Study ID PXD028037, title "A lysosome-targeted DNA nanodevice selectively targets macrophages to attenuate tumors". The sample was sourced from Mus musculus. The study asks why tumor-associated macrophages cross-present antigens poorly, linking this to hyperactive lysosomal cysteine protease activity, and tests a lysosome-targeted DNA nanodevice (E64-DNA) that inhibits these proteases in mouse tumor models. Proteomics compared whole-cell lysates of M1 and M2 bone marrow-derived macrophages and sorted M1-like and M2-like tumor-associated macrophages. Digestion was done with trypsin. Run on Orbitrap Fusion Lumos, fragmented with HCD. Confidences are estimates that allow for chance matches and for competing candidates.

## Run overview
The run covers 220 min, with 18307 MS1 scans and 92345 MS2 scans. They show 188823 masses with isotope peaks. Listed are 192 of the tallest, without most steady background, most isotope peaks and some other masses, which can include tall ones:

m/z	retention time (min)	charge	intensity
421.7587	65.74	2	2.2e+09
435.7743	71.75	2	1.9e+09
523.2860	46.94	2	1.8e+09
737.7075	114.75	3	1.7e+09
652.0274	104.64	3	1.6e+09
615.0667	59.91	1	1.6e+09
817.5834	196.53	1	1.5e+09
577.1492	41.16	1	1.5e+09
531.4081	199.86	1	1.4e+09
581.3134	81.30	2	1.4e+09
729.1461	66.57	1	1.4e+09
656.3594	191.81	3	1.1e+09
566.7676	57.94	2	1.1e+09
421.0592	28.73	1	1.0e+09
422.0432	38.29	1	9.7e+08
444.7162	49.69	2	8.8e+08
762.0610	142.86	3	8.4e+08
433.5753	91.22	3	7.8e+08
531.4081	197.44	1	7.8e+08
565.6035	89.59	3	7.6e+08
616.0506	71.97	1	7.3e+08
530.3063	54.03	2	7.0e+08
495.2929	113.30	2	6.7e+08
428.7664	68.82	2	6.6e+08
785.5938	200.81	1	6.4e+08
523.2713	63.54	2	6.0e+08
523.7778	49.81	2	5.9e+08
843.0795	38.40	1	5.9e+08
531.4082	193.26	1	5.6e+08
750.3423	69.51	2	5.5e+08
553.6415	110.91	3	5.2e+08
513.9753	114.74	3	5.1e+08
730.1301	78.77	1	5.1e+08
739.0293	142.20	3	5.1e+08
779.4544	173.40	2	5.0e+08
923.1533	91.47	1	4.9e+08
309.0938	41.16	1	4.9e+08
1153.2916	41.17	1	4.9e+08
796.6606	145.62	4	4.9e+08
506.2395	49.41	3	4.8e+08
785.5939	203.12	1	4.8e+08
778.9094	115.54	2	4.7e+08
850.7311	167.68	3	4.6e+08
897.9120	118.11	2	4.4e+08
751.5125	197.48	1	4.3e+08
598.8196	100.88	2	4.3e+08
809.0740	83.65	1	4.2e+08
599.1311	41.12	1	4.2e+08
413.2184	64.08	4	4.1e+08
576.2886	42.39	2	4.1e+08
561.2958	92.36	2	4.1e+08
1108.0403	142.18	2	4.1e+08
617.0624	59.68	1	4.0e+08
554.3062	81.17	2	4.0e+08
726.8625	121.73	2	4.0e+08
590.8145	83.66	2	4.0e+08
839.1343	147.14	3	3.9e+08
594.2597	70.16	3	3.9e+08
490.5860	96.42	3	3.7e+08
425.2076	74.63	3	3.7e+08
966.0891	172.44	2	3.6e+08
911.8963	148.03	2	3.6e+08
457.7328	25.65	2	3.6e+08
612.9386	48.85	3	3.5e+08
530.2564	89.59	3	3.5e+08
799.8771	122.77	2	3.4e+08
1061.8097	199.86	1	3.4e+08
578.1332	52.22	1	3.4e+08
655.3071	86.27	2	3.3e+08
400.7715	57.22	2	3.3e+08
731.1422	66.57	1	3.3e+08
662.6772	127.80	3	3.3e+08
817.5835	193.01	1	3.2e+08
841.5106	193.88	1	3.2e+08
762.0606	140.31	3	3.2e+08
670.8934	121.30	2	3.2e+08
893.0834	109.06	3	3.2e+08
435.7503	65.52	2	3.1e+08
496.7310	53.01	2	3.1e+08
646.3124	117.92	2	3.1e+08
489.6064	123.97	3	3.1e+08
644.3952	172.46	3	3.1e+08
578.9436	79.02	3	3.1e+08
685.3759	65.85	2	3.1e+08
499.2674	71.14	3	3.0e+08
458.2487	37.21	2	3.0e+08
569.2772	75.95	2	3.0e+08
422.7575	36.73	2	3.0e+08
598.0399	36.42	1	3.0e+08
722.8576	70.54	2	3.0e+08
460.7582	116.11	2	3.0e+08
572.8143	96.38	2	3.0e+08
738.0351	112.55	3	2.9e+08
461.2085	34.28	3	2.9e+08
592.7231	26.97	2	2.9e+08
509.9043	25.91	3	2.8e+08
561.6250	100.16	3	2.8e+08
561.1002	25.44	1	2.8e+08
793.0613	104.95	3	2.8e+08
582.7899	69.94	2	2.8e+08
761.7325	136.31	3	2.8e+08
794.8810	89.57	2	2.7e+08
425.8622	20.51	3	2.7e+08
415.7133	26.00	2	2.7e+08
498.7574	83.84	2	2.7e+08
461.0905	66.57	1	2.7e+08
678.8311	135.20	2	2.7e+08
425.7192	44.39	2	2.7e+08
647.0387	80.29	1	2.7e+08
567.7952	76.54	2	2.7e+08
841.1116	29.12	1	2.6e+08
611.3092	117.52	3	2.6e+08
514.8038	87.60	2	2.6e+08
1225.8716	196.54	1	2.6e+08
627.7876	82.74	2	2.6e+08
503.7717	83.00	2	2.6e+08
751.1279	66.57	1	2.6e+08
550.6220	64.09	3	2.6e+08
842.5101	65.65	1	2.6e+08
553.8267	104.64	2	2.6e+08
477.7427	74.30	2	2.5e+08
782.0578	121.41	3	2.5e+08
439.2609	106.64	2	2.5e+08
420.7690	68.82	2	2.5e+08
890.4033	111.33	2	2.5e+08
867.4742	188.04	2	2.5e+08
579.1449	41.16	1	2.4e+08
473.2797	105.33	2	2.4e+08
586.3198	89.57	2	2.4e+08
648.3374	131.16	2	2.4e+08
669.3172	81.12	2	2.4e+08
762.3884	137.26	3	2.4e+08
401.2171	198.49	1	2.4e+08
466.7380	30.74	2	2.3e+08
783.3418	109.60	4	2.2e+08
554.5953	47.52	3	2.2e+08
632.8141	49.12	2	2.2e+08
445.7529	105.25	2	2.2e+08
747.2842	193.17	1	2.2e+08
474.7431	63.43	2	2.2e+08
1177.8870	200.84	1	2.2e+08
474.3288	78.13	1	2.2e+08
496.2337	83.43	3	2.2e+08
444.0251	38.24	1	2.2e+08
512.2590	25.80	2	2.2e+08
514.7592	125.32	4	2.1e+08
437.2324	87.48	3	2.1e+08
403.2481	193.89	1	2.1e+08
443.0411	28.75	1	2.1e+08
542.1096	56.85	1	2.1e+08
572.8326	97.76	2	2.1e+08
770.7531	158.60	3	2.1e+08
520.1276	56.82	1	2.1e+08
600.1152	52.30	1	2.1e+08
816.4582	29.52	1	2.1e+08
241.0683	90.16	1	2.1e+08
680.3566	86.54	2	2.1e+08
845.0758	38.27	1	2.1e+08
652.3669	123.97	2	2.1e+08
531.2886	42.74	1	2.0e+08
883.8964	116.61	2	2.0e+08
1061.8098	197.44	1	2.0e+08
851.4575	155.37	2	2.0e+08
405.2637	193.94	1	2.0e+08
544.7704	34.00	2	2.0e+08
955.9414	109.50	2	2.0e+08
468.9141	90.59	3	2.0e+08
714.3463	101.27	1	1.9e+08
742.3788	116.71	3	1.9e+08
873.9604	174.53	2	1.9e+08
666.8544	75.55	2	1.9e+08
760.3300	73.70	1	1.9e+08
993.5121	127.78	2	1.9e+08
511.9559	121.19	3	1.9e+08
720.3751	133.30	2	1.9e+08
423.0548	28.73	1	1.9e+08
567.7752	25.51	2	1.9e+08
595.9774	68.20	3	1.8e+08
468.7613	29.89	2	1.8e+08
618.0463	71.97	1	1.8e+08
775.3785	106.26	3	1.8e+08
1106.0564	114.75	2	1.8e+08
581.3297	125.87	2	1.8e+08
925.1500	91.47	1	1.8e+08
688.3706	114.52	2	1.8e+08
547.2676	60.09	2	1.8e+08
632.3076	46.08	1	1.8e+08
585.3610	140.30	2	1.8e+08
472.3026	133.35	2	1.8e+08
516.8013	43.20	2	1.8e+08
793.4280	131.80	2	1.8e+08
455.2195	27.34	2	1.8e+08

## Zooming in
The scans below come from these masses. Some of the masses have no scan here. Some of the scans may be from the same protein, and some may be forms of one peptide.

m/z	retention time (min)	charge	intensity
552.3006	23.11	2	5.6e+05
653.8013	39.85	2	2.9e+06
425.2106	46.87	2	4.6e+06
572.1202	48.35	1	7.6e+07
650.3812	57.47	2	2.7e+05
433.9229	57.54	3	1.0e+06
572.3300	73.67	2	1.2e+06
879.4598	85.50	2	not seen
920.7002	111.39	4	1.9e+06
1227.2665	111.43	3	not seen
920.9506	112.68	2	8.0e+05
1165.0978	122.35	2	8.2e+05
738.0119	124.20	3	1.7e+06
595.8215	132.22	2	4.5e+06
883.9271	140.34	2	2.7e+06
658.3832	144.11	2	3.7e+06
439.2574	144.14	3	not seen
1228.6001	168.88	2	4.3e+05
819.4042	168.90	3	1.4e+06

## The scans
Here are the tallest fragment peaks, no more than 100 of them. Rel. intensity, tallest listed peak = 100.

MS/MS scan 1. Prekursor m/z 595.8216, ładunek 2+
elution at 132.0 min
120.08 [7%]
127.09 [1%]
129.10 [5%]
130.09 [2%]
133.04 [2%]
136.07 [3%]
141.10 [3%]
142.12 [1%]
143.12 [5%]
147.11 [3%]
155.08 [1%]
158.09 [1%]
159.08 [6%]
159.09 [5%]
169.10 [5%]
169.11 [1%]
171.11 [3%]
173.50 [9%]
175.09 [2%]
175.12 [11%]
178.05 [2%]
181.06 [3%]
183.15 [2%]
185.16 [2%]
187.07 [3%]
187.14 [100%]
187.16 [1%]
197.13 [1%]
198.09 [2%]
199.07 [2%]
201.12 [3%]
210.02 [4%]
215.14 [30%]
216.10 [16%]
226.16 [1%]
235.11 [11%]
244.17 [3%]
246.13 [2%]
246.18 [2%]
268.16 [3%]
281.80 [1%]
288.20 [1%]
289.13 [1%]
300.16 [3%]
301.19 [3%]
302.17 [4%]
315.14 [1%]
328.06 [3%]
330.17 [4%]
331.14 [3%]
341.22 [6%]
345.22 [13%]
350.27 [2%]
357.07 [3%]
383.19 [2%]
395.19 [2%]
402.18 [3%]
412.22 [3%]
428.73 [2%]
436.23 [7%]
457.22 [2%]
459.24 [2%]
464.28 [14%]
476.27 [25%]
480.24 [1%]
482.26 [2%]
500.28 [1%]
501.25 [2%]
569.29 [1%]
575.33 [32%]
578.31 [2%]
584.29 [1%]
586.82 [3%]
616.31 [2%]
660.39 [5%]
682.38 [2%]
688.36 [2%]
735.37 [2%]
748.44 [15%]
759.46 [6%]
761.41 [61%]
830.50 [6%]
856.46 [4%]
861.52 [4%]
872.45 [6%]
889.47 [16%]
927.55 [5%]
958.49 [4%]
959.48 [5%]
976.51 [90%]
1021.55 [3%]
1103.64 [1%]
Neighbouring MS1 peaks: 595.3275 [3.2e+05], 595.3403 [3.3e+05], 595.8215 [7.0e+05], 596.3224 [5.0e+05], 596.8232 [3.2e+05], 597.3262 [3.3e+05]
Best hit: TLSQWVMGIR
Estimated confidence: 99%
Peak annotations: a_2 187.14, y_8 976.51, y_6 761.41, y_5 575.33, b_2 215.14, y_4 476.27, y_7 889.47, internal SQ 216.10, y_3 345.22, y_1 175.12, y_7-17 872.45, internal GI-28 143.12, y_8-17 959.48, Imm-W 159.09, y_8-18 958.49, b_3 302.17, internal SQW 402.18, internal GI 171.11, internal LS 201.12, precursor-18^2 586.82, b_4-18 412.22, y_4-17 459.24, internal SQ-18 198.09, internal SQWV 501.25, b_5 616.31, internal QW 315.14, y_8-17^2 480.24, y_1-17 158.09, b_2-18 197.13, y_2 288.20

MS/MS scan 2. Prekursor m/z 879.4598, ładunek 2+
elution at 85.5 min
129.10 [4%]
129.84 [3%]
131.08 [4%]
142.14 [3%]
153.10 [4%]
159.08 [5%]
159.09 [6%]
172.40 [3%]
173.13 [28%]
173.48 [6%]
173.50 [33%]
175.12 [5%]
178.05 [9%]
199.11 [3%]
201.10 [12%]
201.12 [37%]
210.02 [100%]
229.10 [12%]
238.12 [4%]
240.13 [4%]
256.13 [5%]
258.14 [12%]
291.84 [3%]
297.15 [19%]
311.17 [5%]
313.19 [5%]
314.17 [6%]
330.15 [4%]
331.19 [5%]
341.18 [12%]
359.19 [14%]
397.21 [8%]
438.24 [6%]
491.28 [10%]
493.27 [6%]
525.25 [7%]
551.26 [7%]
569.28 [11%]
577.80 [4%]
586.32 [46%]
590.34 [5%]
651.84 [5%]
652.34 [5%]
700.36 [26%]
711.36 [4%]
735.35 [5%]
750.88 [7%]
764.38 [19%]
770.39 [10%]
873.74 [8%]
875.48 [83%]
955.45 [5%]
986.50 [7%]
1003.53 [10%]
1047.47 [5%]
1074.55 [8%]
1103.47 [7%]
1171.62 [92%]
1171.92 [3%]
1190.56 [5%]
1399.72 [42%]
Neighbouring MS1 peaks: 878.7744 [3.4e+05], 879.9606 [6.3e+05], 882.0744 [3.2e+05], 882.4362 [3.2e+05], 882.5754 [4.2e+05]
Best hit: TVGTPMPAQPSTVSSGLK
Estimated confidence: 99%
Peak annotations: y_12 1171.62, y_9 875.48, y_12^2 586.32, y_14 1399.72, b_2 201.12, a_2 173.13, y_14^2 700.36, internal PAQ 297.15, b_4 359.19, internal PM-28 201.10, internal PM 229.10, b_3 258.14, b_4-18 341.18, b_6-18 569.28, y_10 1003.53, y_5 491.28, y_16-18^2 770.39, y_15^2 750.88, y_10-17 986.50, internal PMPAQ 525.25, b_5-18 438.24, y_10-18^2 493.27, internal GT 159.08, y_6 590.34, a_4 331.19, internal GTP 256.13, y_13^2 651.84, y_13^2 iso1 652.34, internal GTP-18 238.12, y_12-17^2 577.80, y_1-18 129.10, internal TPM 330.15, b_3-18 240.13, internal GT-28 131.08, internal TP 199.11

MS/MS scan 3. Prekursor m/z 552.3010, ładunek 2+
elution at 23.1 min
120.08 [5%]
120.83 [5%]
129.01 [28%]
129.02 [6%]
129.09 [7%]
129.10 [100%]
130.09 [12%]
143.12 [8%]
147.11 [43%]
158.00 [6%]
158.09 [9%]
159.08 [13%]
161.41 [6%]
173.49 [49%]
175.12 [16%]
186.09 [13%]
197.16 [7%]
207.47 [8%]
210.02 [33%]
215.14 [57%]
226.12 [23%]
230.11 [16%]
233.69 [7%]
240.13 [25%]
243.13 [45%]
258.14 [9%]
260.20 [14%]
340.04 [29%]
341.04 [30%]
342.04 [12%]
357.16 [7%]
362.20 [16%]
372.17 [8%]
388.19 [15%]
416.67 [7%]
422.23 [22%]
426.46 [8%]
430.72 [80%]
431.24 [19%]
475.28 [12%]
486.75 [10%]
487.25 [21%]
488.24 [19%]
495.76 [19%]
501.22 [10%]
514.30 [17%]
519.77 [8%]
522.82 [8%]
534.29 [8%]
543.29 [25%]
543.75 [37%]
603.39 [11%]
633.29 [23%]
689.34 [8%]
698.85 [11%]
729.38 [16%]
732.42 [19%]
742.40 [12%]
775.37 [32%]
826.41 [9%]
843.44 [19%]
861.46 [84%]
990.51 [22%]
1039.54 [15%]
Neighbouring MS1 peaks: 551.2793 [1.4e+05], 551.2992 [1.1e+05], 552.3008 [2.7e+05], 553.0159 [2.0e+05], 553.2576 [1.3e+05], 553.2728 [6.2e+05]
Best hit: LEEEKLSQK
Estimated confidence: 99%
Peak annotations: y_1-18 129.10, y_7 861.46, a_2 215.14, b_2 243.13, y_1 147.11, precursor-18^2 543.29, y_8 990.51, y_7-18^2 422.23, y_8-17^2 487.25, y_7^2 431.24, y_8^2 495.76, y_6 732.42, y_3 362.20, y_1-17 130.09, y_4 475.28, b_6 742.40, y_5 603.39, y_8-18^2 486.75, b_4 501.22, y_2-17 258.14, b_3 372.17

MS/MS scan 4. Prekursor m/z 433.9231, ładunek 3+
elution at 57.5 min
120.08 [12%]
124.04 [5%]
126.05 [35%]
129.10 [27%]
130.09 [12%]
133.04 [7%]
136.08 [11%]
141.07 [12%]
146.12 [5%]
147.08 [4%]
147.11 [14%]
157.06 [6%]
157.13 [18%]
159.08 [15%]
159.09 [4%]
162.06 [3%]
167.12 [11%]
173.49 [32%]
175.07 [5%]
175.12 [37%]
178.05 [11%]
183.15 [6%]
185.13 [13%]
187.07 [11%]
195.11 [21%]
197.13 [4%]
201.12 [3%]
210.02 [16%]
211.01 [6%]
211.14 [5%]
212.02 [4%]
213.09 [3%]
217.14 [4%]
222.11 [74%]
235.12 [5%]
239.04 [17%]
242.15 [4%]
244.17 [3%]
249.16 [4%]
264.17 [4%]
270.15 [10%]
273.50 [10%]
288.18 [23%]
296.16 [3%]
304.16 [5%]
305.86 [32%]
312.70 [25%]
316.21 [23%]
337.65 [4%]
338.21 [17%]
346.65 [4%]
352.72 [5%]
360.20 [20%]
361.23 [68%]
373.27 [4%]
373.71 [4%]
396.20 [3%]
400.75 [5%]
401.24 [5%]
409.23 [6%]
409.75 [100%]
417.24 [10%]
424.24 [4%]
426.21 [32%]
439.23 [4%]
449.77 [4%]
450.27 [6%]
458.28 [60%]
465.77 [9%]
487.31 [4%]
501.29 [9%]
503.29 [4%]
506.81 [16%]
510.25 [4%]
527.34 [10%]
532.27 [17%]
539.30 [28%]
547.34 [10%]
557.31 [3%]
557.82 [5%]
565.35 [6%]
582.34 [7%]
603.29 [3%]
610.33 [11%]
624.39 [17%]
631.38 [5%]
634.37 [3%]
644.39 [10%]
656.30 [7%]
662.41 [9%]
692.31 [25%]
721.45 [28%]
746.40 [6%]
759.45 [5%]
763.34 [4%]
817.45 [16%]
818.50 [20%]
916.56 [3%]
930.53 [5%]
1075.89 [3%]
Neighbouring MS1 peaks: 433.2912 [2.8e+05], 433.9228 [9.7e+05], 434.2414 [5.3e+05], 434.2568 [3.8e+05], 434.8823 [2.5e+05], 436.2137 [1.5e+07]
Best hit: SSLPPPPPPVRR
Estimated confidence: 99%
Peak annotations: y_7^2 409.75, y_6^2 361.23, y_8^2 458.28, y_1 175.12, y_6 721.45, y_5^2 312.70, y_7 818.50, y_9^3 338.21, y_5 624.39, y_9^2 506.81, y_4 527.34, b_3-18 270.15, internal PPPPVR 644.39, b_2-18 157.06, b_2 175.07, y_6-17^2 352.72, y_7-17^2 401.24, y_4^2 264.17, y_8-17^2 449.77, a_2 147.08

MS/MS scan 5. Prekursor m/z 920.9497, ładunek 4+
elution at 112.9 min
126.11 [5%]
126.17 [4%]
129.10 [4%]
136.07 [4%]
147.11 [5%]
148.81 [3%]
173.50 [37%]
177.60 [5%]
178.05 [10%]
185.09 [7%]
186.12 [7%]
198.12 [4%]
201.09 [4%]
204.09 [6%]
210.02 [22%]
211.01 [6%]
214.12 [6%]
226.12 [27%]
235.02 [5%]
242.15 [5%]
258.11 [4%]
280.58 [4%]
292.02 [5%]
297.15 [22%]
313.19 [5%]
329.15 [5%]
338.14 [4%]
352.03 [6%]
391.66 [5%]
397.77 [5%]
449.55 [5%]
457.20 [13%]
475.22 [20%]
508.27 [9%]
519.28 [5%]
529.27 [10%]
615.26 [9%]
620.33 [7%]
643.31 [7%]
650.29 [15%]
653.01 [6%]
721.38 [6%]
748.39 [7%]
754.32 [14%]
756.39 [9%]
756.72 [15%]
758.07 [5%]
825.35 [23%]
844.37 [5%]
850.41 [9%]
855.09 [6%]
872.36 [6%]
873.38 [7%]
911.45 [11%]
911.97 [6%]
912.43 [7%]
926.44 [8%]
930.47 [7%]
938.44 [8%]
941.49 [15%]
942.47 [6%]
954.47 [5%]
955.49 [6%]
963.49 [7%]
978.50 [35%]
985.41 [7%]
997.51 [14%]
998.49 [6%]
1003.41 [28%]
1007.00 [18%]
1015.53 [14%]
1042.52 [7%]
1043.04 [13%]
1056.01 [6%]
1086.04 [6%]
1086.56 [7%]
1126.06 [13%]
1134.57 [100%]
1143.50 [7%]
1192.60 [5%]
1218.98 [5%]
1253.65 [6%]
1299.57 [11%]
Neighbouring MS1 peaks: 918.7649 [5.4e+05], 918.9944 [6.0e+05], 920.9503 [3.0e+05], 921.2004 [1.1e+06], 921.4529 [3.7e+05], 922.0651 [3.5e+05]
Best hit: TGTSQPN[Deamidated]GQMPQAIPSAGPPLQEAQTQIETTKDEK selected as M+1
Estimated confidence: 85%
Peak annotations: y_21^2 1134.57, y_17^2 978.50, b_10 1003.41, internal AGP 226.12, internal PQA 297.15, b_5 475.22, y_18^2 1007.00, y_21^3 756.72, b_5-18 457.20, y_21-17^2 1126.06, b_13 1299.57, y_7 850.41, b_10-18 985.41, y_19^2 1042.52, y_5 620.33, y_8 963.49, y_20^2 1086.04, y_6 721.38, b_9 872.36, y_28^3 998.49, internal QAI 313.19, b_4-18 329.15, y_10 1192.60, y_1 147.11, y_4 519.28, y_1-18 129.10

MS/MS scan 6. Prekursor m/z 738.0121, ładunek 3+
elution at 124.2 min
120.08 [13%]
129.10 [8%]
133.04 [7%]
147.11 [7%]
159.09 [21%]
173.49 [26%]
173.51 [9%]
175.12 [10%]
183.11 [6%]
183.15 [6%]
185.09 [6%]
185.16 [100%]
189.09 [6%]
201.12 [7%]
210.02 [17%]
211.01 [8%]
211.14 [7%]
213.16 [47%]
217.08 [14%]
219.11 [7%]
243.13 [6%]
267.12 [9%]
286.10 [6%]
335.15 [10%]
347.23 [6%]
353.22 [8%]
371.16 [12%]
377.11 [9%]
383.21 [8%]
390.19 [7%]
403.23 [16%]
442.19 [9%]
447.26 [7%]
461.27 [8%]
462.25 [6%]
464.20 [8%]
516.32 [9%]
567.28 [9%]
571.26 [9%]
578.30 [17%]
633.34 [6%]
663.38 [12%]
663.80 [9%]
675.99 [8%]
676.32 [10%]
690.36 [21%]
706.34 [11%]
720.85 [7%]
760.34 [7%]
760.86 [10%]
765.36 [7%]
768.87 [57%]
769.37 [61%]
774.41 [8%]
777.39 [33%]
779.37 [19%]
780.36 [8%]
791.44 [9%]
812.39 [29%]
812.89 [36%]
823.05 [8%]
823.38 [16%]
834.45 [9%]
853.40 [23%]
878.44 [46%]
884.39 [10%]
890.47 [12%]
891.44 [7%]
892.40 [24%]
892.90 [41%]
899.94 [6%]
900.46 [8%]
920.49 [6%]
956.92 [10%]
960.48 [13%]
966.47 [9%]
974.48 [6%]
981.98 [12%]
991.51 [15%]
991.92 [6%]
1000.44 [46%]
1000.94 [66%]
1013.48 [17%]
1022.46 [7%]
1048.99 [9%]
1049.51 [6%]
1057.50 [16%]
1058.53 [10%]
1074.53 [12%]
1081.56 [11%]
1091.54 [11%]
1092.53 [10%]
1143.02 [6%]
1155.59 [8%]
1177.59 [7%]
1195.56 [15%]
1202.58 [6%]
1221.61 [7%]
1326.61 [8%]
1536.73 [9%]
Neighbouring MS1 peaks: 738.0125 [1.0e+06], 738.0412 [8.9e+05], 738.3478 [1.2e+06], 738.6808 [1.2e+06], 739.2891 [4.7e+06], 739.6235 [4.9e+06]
Best hit: VLSEC[Carbamidomethyl]SPLMNDIFNKEC[Carbamidomethyl]R
Estimated confidence: 99%
Peak annotations: a_2 185.16, y_16^2 iso1 1000.94, y_12^2 iso1 769.37, y_12^2 768.87, b_2 213.16, y_16^2 1000.44, y_14^2 iso1 892.90, y_13^2 iso1 812.89, y_13^2 812.39, y_14^2 892.40, y_6 853.40, y_9 1195.56, Imm-F 120.08, y_5 706.34, y_15^2 956.92, y_2 335.15, y_1 175.12, y_10^2 663.80, internal SEC[Carbamidomethyl] 377.11, y_12 1536.73, y_7 966.47, b_5-18 571.26, y_10 1326.61, y_3 464.20, y_12-17^2 760.34, Imm-C(cam) 133.04, y_16-17^2 991.92
Probable second peptide in the scan: LGEHNIDVLEGNEQFINAAK, 3+, precursor 737.71. Ions: y_1 147.11, y_4 403.23, y_5 516.32, y_6 663.38, b_7 779.37, y_7 791.44, b_8 878.44, y_8 920.49, y_10 1091.54

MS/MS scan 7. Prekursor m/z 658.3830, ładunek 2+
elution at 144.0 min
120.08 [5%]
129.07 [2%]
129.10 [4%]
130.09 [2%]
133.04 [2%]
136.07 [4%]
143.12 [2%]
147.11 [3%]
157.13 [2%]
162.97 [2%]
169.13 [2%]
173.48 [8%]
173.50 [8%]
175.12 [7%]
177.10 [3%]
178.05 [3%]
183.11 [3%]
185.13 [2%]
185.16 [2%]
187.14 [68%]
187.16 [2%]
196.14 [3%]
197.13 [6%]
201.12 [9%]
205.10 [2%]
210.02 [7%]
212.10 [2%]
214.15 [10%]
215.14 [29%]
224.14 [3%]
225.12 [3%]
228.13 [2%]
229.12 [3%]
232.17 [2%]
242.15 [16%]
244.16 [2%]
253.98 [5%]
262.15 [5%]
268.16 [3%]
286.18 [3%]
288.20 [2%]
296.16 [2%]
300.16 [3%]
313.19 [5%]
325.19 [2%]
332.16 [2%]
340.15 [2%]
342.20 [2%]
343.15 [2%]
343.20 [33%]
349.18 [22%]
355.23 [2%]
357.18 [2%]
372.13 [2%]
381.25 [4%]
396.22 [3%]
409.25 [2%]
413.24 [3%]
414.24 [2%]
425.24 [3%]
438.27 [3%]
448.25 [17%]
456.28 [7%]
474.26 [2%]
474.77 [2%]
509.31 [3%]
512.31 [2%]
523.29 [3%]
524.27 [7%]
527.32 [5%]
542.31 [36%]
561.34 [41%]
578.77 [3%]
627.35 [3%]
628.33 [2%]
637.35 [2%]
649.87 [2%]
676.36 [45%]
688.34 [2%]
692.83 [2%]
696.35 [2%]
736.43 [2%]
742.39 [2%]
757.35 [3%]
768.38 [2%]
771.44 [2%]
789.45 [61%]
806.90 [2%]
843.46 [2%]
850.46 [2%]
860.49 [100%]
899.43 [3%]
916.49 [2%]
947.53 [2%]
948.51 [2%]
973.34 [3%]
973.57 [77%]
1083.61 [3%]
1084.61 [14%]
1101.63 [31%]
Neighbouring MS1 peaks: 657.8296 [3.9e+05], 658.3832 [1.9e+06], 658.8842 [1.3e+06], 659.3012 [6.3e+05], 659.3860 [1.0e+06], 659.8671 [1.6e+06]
Best hit: TLQLALDLVSSR
Estimated confidence: 99%
Peak annotations: y_8 860.49, y_9 973.57, a_2 187.14, y_7 789.45, y_6 676.36, y_5 561.34, y_10-18^2 542.31, b_3 343.20, y_10 1101.63, b_2 215.14, y_3 349.18, y_4 448.25, internal LQ 242.15, y_10-17 1084.61, internal LQ-28 214.15, internal LD-28 201.12, y_1 175.12, b_4 456.28, b_2-18 197.13, internal QLA 313.19, b_5 527.32, y_2 262.15, b_5-18 509.31, internal ALD 300.16, internal LALD 413.24, internal LD 229.12, b_4-18 438.27, y_10-18 1083.61, internal LA 185.13, internal LA-28 157.13, b_3-18 325.19, y_3-17 332.16, y_7-18 771.44, y_8-17 843.46, internal LQL 355.23, precursor-17^2 649.87

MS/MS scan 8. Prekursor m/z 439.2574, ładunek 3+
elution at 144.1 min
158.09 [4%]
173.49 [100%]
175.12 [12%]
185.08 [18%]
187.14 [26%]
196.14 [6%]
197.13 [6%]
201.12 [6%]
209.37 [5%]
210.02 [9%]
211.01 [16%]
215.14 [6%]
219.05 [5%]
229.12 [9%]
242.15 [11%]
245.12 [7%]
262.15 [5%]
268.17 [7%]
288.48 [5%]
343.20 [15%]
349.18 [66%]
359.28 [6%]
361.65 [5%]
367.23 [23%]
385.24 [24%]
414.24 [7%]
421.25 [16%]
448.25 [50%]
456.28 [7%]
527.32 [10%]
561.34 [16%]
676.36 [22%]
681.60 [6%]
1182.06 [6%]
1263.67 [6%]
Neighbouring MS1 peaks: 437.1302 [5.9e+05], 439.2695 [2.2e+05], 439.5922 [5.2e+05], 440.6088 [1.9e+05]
The same neutral mass as scan 7, in a different charge state and at about the same time. The peaks in common include scan 7's b_4, b_5, y_1, y_2, y_3, y_4, y_5 and y_6.
Best hit: TLQLALDLVSSR
Estimated confidence: 99%
Peak annotations: y_3 349.18, y_4 448.25, a_2 187.14, y_6 676.36, y_5 561.34, b_3 343.20, y_1 175.12, internal LQ 242.15, b_5 527.32, internal LD 229.12, b_4 456.28, y_2-17 245.12, b_2 215.14, internal LD-28 201.12, b_2-18 197.13, y_2 262.15, y_1-17 158.09

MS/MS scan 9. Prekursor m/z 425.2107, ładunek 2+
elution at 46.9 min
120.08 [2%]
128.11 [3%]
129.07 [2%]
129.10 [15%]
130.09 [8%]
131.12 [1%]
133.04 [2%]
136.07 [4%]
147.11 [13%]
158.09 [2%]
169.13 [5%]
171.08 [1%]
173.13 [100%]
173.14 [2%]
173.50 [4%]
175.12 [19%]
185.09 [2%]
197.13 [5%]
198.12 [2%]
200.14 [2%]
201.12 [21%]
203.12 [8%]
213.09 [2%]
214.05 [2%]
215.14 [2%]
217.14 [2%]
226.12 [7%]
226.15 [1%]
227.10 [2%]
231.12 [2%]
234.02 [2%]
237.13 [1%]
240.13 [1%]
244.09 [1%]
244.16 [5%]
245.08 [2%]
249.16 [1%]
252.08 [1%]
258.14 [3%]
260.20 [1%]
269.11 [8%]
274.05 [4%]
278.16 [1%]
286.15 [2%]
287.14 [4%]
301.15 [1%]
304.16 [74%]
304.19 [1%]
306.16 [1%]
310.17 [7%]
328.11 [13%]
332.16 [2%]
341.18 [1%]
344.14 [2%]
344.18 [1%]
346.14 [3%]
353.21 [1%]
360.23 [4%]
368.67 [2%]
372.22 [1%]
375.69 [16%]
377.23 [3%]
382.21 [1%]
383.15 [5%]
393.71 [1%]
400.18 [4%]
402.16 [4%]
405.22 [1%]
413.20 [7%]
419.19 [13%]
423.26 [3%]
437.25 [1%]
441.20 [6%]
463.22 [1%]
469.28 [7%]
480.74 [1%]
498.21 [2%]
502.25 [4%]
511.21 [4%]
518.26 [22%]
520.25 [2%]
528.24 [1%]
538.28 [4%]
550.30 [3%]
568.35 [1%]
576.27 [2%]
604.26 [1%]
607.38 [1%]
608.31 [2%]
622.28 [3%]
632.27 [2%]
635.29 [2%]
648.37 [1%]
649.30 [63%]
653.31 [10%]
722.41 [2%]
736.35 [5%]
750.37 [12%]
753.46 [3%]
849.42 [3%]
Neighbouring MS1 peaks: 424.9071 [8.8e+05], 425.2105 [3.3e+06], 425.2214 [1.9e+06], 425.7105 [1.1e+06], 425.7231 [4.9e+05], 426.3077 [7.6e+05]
Best hit: SLMVDER
Estimated confidence: 99%
Peak annotations: a_2 173.13, y_2 304.16, y_5 649.30, y_4 518.26, b_2 201.12, y_1 175.12, y_3 419.19, internal MV-28 203.12, y_3-17 402.16, y_2-17 287.14, internal MVD 346.14, internal VDE 344.14, internal MV 231.12, internal DE 245.08, y_5-17 632.27, b_3 332.16, y_2-18 286.15, y_1-17 158.09
Probable second peptide in the scan: VPDDIYK, 2+, precursor 425.22. Ions: y_1 147.11, b_2 197.13, y_2 310.17, y_3 423.26, y_4 538.28, y_5 653.31, y_6 750.37

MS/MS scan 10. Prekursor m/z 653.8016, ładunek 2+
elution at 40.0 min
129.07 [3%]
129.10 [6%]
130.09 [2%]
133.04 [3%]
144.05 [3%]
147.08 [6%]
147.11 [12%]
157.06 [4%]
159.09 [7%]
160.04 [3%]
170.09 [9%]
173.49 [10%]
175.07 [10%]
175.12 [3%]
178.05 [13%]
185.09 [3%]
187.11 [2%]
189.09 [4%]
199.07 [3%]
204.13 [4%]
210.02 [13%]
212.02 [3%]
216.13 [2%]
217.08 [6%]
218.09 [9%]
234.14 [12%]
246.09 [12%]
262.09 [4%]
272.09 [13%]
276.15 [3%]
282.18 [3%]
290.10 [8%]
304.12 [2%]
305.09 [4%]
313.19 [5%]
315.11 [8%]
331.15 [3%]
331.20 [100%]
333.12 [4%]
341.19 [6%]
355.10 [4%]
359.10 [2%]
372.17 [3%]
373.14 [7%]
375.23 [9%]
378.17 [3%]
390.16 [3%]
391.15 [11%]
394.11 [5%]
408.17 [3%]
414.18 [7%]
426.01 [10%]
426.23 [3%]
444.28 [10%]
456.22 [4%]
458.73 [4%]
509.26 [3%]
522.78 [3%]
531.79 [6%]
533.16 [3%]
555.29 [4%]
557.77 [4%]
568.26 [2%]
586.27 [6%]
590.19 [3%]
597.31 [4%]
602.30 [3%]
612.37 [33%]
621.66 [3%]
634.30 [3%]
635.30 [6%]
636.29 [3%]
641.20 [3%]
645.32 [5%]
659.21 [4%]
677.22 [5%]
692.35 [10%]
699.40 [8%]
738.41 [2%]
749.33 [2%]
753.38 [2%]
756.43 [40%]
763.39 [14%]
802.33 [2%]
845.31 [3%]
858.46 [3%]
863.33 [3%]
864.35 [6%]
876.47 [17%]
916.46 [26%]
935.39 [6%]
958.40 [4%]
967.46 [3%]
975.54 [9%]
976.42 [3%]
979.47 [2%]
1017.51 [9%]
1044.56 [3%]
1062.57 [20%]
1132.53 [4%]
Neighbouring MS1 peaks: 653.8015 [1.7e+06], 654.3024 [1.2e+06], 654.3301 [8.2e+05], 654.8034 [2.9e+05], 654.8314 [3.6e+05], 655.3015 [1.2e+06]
Best hit: SSDTC[Carbamidomethyl]GSPALPSK
Estimated confidence: 99%
Peak annotations: y_3 331.20, y_8 756.43, y_6 612.37, y_9 916.46, b_3-18 272.09, y_2 234.14, y_1 147.11, b_4 391.15, y_4 444.28, b_2 175.07, y_10 1017.51, y_7 699.40, b_3 290.10, b_4-18 373.14, internal DT 217.08, y_1-18 129.10, a_2 147.08, y_3-18 313.19, b_7-18 677.22, y_11 1132.53, b_2-18 157.06, b_10-18 958.40, internal TC[Carbamidomethyl] 262.09, internal DT-28 189.09, internal C[Carbamidomethyl]GS 305.09, y_11-18^2 557.77, y_9^2 458.73, b_9 863.33, internal PAL 282.18, b_9-18 845.31, internal SP 185.09, Imm-C(cam) 133.04, b_6-18 590.19, b_10 976.42, y_10^2 509.26, b_5-18 533.16, internal DT-18 199.07, y_8-18 738.41, y_1-17 130.09, internal SDT 304.12, y_2-18 216.13

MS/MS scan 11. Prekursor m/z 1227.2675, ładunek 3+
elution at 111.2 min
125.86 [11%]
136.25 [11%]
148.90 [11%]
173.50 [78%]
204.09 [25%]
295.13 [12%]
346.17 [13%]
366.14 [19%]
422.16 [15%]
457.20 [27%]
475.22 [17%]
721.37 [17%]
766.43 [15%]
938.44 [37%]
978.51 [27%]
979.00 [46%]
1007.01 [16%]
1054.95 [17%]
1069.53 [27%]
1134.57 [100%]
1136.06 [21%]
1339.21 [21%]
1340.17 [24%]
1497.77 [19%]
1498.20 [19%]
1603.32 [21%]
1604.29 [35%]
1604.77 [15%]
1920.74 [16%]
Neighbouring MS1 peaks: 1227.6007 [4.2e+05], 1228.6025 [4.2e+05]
Best hit: TGTSQPN[Deamidated]GQMPQAIPSAGPPLQEAQTQIETTKDEK
Estimated confidence: 45%
Other contenders: TGTSQPNGQMPQAIPSAGPPLQEAQTQIETTKDEK selected as M+1 - 10%
Peak annotations for the first candidate: y_21^2 1134.57, y_17^2 978.51, b_5-18 457.20, y_25^2 1339.21, y_30^2 1603.32, b_5 475.22, y_6 721.37, y_18^2 1007.01

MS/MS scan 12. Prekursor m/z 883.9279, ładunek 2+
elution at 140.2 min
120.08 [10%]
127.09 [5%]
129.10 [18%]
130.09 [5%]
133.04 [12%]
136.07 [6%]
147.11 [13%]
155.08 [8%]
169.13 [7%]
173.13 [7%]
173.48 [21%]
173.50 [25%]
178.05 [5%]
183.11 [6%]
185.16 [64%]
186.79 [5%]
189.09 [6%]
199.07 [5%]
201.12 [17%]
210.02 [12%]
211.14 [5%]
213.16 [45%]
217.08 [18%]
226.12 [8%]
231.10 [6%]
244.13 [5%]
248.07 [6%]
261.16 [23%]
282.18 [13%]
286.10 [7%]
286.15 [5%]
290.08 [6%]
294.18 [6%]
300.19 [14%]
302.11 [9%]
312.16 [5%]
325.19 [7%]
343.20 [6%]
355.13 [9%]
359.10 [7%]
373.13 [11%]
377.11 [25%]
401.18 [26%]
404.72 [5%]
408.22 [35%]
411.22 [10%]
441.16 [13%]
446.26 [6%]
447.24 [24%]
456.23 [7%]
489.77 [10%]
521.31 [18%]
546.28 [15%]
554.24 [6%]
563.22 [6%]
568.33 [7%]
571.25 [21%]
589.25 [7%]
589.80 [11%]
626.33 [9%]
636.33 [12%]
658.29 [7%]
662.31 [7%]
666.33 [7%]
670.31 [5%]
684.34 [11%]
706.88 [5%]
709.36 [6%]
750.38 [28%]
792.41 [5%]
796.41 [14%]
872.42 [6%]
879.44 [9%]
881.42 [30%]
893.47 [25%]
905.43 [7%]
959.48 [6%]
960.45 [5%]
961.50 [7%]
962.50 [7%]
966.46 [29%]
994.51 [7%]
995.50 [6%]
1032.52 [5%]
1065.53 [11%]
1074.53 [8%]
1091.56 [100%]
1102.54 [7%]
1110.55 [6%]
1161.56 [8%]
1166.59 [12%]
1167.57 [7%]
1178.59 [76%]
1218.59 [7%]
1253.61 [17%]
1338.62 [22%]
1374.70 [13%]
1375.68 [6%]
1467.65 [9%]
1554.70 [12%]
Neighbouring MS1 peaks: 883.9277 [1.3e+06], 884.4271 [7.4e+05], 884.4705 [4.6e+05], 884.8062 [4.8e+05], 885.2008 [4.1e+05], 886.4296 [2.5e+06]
Compared with scan 6, this peptide measures about 445.17 Da lighter. Recurring here: that scan's b_2. Shifted by that mass: that scan's y_6 to 408.22 (y_3 here), y_7 to 521.31 (y_4 here), y_9 to 750.38 (y_6 here), y_10 to 881.42 (y_7 here), y_12 to 1091.56 (y_9 here).
Best hit: VLSEC[Carbamidomethyl]SPLMNDIFNK
Estimated confidence: 99%
Peak annotations: y_9 1091.56, y_10 1178.59, a_2 185.16, b_2 213.16, y_3 408.22, y_7 881.42, y_6 750.38, internal SEC[Carbamidomethyl] 377.11, y_2 261.16, y_11 1338.62, b_5-18 571.25, y_1-18 129.10, internal SE 217.08, y_4 521.31, internal LS 201.12, y_9^2 546.28, b_3 300.19, b_3-18 282.18, y_1 147.11, Imm-C(cam) 133.04, y_5 636.33, y_13 1554.70, y_10^2 589.80, internal PLMNDI 684.34, b_4-18 411.22, Imm-F 120.08, y_12 1467.65, y_10-17 1161.56, y_9-17 1074.53, b_6-18 658.29, y_8 994.51, internal LS-28 173.13, internal PLMN 456.23, internal SEC[Carbamidomethyl]-18 359.10, internal C[Carbamidomethyl]S 248.07, internal LS-18 183.11, internal EC[Carbamidomethyl] 290.08, internal SE-28 189.09, internal PL 211.14, y_1-17 130.09, y_2-17 244.13, internal SE-18 199.07

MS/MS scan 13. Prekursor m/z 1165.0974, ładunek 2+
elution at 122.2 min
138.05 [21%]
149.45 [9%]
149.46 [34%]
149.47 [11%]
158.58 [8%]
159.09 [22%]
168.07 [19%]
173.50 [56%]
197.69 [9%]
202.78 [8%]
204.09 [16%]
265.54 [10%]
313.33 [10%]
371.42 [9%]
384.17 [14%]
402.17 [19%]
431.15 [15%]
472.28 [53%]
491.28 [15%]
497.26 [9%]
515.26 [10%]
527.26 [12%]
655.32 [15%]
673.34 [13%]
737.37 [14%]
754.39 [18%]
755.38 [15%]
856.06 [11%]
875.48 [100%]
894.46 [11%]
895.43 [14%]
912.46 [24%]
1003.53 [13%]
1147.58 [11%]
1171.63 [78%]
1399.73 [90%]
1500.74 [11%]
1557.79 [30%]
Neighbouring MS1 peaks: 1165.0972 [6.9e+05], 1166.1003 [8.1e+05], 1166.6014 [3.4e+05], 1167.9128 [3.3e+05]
Relative to scan 2, this peptide measures about 571.28 Da heavier. Shared peaks include that scan's y_5, y_9, y_10, y_12 and y_14.
Best hit: WTNLGTVGTPMPAQPSTVSSGLK
Estimated confidence: 90%
Peak annotations: y_9 875.48, y_14 1399.73, y_12 1171.63, y_16 1557.79, b_9-18 912.46, Imm-W 159.09, b_3 402.17, b_7-18 754.39, y_5 491.28, b_6-18 655.32, b_7-17 755.38, b_3-18 384.17, y_10 1003.53, b_6 673.34, b_4 515.26, b_4-18 497.26

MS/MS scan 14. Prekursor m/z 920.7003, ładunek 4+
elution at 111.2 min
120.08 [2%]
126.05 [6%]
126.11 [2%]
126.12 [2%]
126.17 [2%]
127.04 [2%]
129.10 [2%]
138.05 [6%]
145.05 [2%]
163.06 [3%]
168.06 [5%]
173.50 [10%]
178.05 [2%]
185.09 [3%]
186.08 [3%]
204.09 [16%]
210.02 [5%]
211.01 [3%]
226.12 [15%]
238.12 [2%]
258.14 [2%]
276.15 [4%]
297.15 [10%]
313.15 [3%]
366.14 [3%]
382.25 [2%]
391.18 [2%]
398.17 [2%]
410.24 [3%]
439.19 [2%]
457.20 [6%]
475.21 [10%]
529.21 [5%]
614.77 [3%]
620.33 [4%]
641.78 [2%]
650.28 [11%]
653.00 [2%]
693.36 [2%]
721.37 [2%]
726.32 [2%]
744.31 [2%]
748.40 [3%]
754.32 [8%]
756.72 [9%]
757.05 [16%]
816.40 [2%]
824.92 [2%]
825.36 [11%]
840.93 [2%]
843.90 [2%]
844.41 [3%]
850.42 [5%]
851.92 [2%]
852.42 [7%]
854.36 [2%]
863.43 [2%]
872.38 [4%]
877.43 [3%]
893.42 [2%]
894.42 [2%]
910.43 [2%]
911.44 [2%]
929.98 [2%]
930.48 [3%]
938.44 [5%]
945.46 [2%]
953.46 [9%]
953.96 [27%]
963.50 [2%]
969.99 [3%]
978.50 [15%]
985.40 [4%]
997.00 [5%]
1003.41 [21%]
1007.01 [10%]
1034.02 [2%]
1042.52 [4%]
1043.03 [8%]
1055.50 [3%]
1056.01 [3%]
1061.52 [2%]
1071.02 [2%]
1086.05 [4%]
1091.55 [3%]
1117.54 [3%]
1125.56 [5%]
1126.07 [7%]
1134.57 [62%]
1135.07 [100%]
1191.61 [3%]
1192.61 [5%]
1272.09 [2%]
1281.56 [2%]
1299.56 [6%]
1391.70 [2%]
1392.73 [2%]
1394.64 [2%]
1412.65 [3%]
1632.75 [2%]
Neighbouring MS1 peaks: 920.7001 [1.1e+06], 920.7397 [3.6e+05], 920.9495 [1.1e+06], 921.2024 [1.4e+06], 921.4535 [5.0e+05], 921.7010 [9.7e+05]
Best hit: TGTSQPN[Deamidated]GQMPQAIPSAGPPLQEAQTQIETTKDEK
Estimated confidence: 95%
Peak annotations: y_21^2 iso1 1135.07, y_21^2 1134.57, b_10 1003.41, y_21^3 iso1 757.05, y_17^2 978.50, internal AGP 226.12, y_18^2 1007.01, internal PQA 297.15, b_5 475.21, y_21^3 756.72, y_19^2 iso1 1043.03, y_21-17^2 1126.07, b_5-18 457.20, b_13 1299.56, internal PN[Deamidated]GQM 529.21, y_7 850.42, y_21-18^2 1125.56, y_10 1192.61, b_10-18 985.40, y_5 620.33, y_20^2 1086.05, y_19^2 1042.52, y_2 276.15, b_9 872.38, b_14 1412.65, y_16^2 iso1 930.48, internal PQAI 410.24, y_9 1091.55, internal SQP 313.15, y_17-17^2 969.99, b_13-18 1281.56, internal QPN[Deamidated]G 398.17, y_6 721.37, b_8 744.31, y_3 391.18, y_12 1391.70, y_16^2 929.98, y_8 963.50, y_14-17^2 816.40, y_19-17^2 1034.02, y_2-18 258.14, y_14^2 824.92, b_8-18 726.32, y_1-18 129.10, b_9-18 854.36, b_14-18 1394.64

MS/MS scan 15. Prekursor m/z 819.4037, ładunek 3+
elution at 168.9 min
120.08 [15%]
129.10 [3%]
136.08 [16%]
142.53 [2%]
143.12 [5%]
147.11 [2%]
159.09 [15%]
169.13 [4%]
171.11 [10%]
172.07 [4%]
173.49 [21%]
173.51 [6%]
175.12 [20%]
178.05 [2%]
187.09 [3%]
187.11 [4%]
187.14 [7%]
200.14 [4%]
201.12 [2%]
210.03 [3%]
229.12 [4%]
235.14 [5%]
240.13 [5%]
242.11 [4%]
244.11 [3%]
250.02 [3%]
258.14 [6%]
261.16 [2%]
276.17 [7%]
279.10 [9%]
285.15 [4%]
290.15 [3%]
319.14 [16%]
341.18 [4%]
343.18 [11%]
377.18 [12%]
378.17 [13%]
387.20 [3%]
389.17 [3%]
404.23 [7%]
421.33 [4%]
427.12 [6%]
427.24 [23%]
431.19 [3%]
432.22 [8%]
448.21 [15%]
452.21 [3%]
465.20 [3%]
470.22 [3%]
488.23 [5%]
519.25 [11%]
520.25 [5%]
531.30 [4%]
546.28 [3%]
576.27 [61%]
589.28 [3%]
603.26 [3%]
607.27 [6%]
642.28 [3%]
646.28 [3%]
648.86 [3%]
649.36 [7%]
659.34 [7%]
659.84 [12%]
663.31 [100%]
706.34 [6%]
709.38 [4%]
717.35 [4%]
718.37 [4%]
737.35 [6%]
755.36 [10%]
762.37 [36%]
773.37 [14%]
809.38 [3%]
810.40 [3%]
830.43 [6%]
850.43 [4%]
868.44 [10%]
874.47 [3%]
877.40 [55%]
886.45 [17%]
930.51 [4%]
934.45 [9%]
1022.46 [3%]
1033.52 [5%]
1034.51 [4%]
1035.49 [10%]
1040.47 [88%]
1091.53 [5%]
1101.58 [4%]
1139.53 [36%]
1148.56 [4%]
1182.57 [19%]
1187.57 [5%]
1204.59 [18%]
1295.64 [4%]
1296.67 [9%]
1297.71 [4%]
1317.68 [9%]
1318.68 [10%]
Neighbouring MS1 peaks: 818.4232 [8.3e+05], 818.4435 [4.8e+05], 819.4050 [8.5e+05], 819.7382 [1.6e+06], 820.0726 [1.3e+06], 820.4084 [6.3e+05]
Best hit: VASTEN[Deamidated]GIIFGNIVYDVSGAASDR
Estimated confidence: 99%
Peak annotations: y_7 663.31, y_10 1040.47, y_6 576.27, y_9 877.40, y_8 762.37, y_11 1139.53, y_1 175.12, b_12 1204.59, b_9 886.45, Imm-Y 136.08, internal FGN 319.14, Imm-F 120.08, y_4 448.21, b_8 773.37, internal VYD 378.17, y_3 377.18, y_5 519.25, b_9-18 868.44, b_8-18 755.36, b_2 171.11, b_13 iso1 1318.68, b_13 1317.68, internal YD 279.10, internal IFGN 432.22, b_3 258.14, y_21-17^2 1091.53, b_5 488.23, b_12-17 1187.57, b_10 1033.52, a_2 143.12, b_3-18 240.13, b_4-18 341.18, internal GNI 285.15, internal GN 172.07, internal VS 187.11, b_6 603.26, internal ASTE 389.17, y_7-17 646.28, y_2 290.15, b_5-18 470.22, y_10-18 1022.46, y_4-17 431.19, b_7-18 642.28, internal YDVS 465.20, internal IF 261.16

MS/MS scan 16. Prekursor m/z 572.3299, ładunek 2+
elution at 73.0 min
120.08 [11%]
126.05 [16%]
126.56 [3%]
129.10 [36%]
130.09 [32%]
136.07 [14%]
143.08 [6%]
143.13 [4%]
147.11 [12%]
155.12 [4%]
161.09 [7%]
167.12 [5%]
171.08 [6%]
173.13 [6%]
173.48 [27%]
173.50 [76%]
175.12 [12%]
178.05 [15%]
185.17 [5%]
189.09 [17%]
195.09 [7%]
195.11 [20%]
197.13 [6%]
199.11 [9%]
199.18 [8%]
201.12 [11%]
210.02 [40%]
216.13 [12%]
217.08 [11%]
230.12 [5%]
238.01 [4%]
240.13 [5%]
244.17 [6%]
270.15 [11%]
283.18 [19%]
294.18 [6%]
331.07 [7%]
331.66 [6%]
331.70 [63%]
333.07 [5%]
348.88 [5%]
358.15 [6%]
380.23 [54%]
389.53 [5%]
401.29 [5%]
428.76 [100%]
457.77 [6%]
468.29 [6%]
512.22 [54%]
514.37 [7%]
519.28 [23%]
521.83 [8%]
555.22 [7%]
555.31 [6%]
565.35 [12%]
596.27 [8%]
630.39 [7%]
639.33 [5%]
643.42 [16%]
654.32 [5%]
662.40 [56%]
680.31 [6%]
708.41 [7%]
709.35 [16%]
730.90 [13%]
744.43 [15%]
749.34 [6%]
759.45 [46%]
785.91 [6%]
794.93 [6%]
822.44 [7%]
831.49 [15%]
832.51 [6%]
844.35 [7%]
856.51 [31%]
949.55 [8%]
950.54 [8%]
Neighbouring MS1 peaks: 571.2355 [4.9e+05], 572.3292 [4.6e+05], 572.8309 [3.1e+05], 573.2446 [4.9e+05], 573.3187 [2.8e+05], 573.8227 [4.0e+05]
Relative to scan 4, the neutral mass is about 156.10 Da lighter. Shared peaks include scan 4's y_1. Shifted by that mass, divided by the ion's charge: that scan's y_5 to 468.29 (y_4 here), y_6 to 565.35 (y_5 here), y_6^2 to 283.18 (y_5^2 here), y_7 to 662.40 (y_6 here), y_7^2 to 331.70 (y_6^2 here).
Best hit: SSLPPPPPPVR
Estimated confidence: 99%
Peak annotations: y_8^2 428.76, y_6^2 331.70, y_6 662.40, y_7^2 380.23, y_7 759.45, y_8 856.51, y_5^2 283.18, y_1 175.12, y_5 565.35, b_3-18 270.15, y_4 468.29, internal PPV 294.18

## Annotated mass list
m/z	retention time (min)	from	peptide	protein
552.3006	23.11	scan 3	LEEEKLSQK	Copb1
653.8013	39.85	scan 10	SSDTC[Carbamidomethyl]GSPALPSK	Apbb1ip
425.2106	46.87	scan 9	SLMVDER	Apbb1ip
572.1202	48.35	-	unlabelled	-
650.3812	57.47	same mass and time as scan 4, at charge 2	SSLPPPPPPVRR	Apbb1ip
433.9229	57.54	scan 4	SSLPPPPPPVRR	Apbb1ip
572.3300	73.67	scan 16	SSLPPPPPPVR	Apbb1ip
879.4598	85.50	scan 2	TVGTPMPAQPSTVSSGLK	Apbb1ip
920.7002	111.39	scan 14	TGTSQPN[Deamidated]GQMPQAIPSAGPPLQEAQTQIETTKDEK	Apbb1ip
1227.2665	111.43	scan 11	TGTSQPN[Deamidated]GQMPQAIPSAGPPLQEAQTQIETTKDEK (only a guess)	Apbb1ip, if the peptide is right
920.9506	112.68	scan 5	TGTSQPN[Deamidated]GQMPQAIPSAGPPLQEAQTQIETTKDEK selected as M+1	Apbb1ip
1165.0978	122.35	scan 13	WTNLGTVGTPMPAQPSTVSSGLK	Apbb1ip
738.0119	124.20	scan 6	VLSEC[Carbamidomethyl]SPLMNDIFNKEC[Carbamidomethyl]R	Copb1
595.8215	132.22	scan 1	TLSQWVMGIR	Apbb1ip
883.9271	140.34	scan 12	VLSEC[Carbamidomethyl]SPLMNDIFNK	Copb1
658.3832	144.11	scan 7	TLQLALDLVSSR	Copb1
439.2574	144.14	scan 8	TLQLALDLVSSR	Copb1
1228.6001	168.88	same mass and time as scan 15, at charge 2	VASTEN[Deamidated]GIIFGNIVYDVSGAASDR	Copb1
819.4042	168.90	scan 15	VASTEN[Deamidated]GIIFGNIVYDVSGAASDR	Copb1

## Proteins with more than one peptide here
- Scans 1, 2, 4, 5, 9, 10, 13, 14 and 16: 8 peptides of Amyloid beta A4 precursor protein-binding family B member 1-interacting protein (Apbb1ip, Q8R5A3). These scans cover residues 194-200, 409-418, 443-500 and 519-543 of its 670 residues. Scan 11 may belong here too.
- Scans 3, 6, 7, 8, 12 and 15: 5 peptides of Coatomer subunit beta (Copb1, Q9JIF7). These scans cover residues 340-351, 619-636, 647-655 and 791-814 of its 953 residues.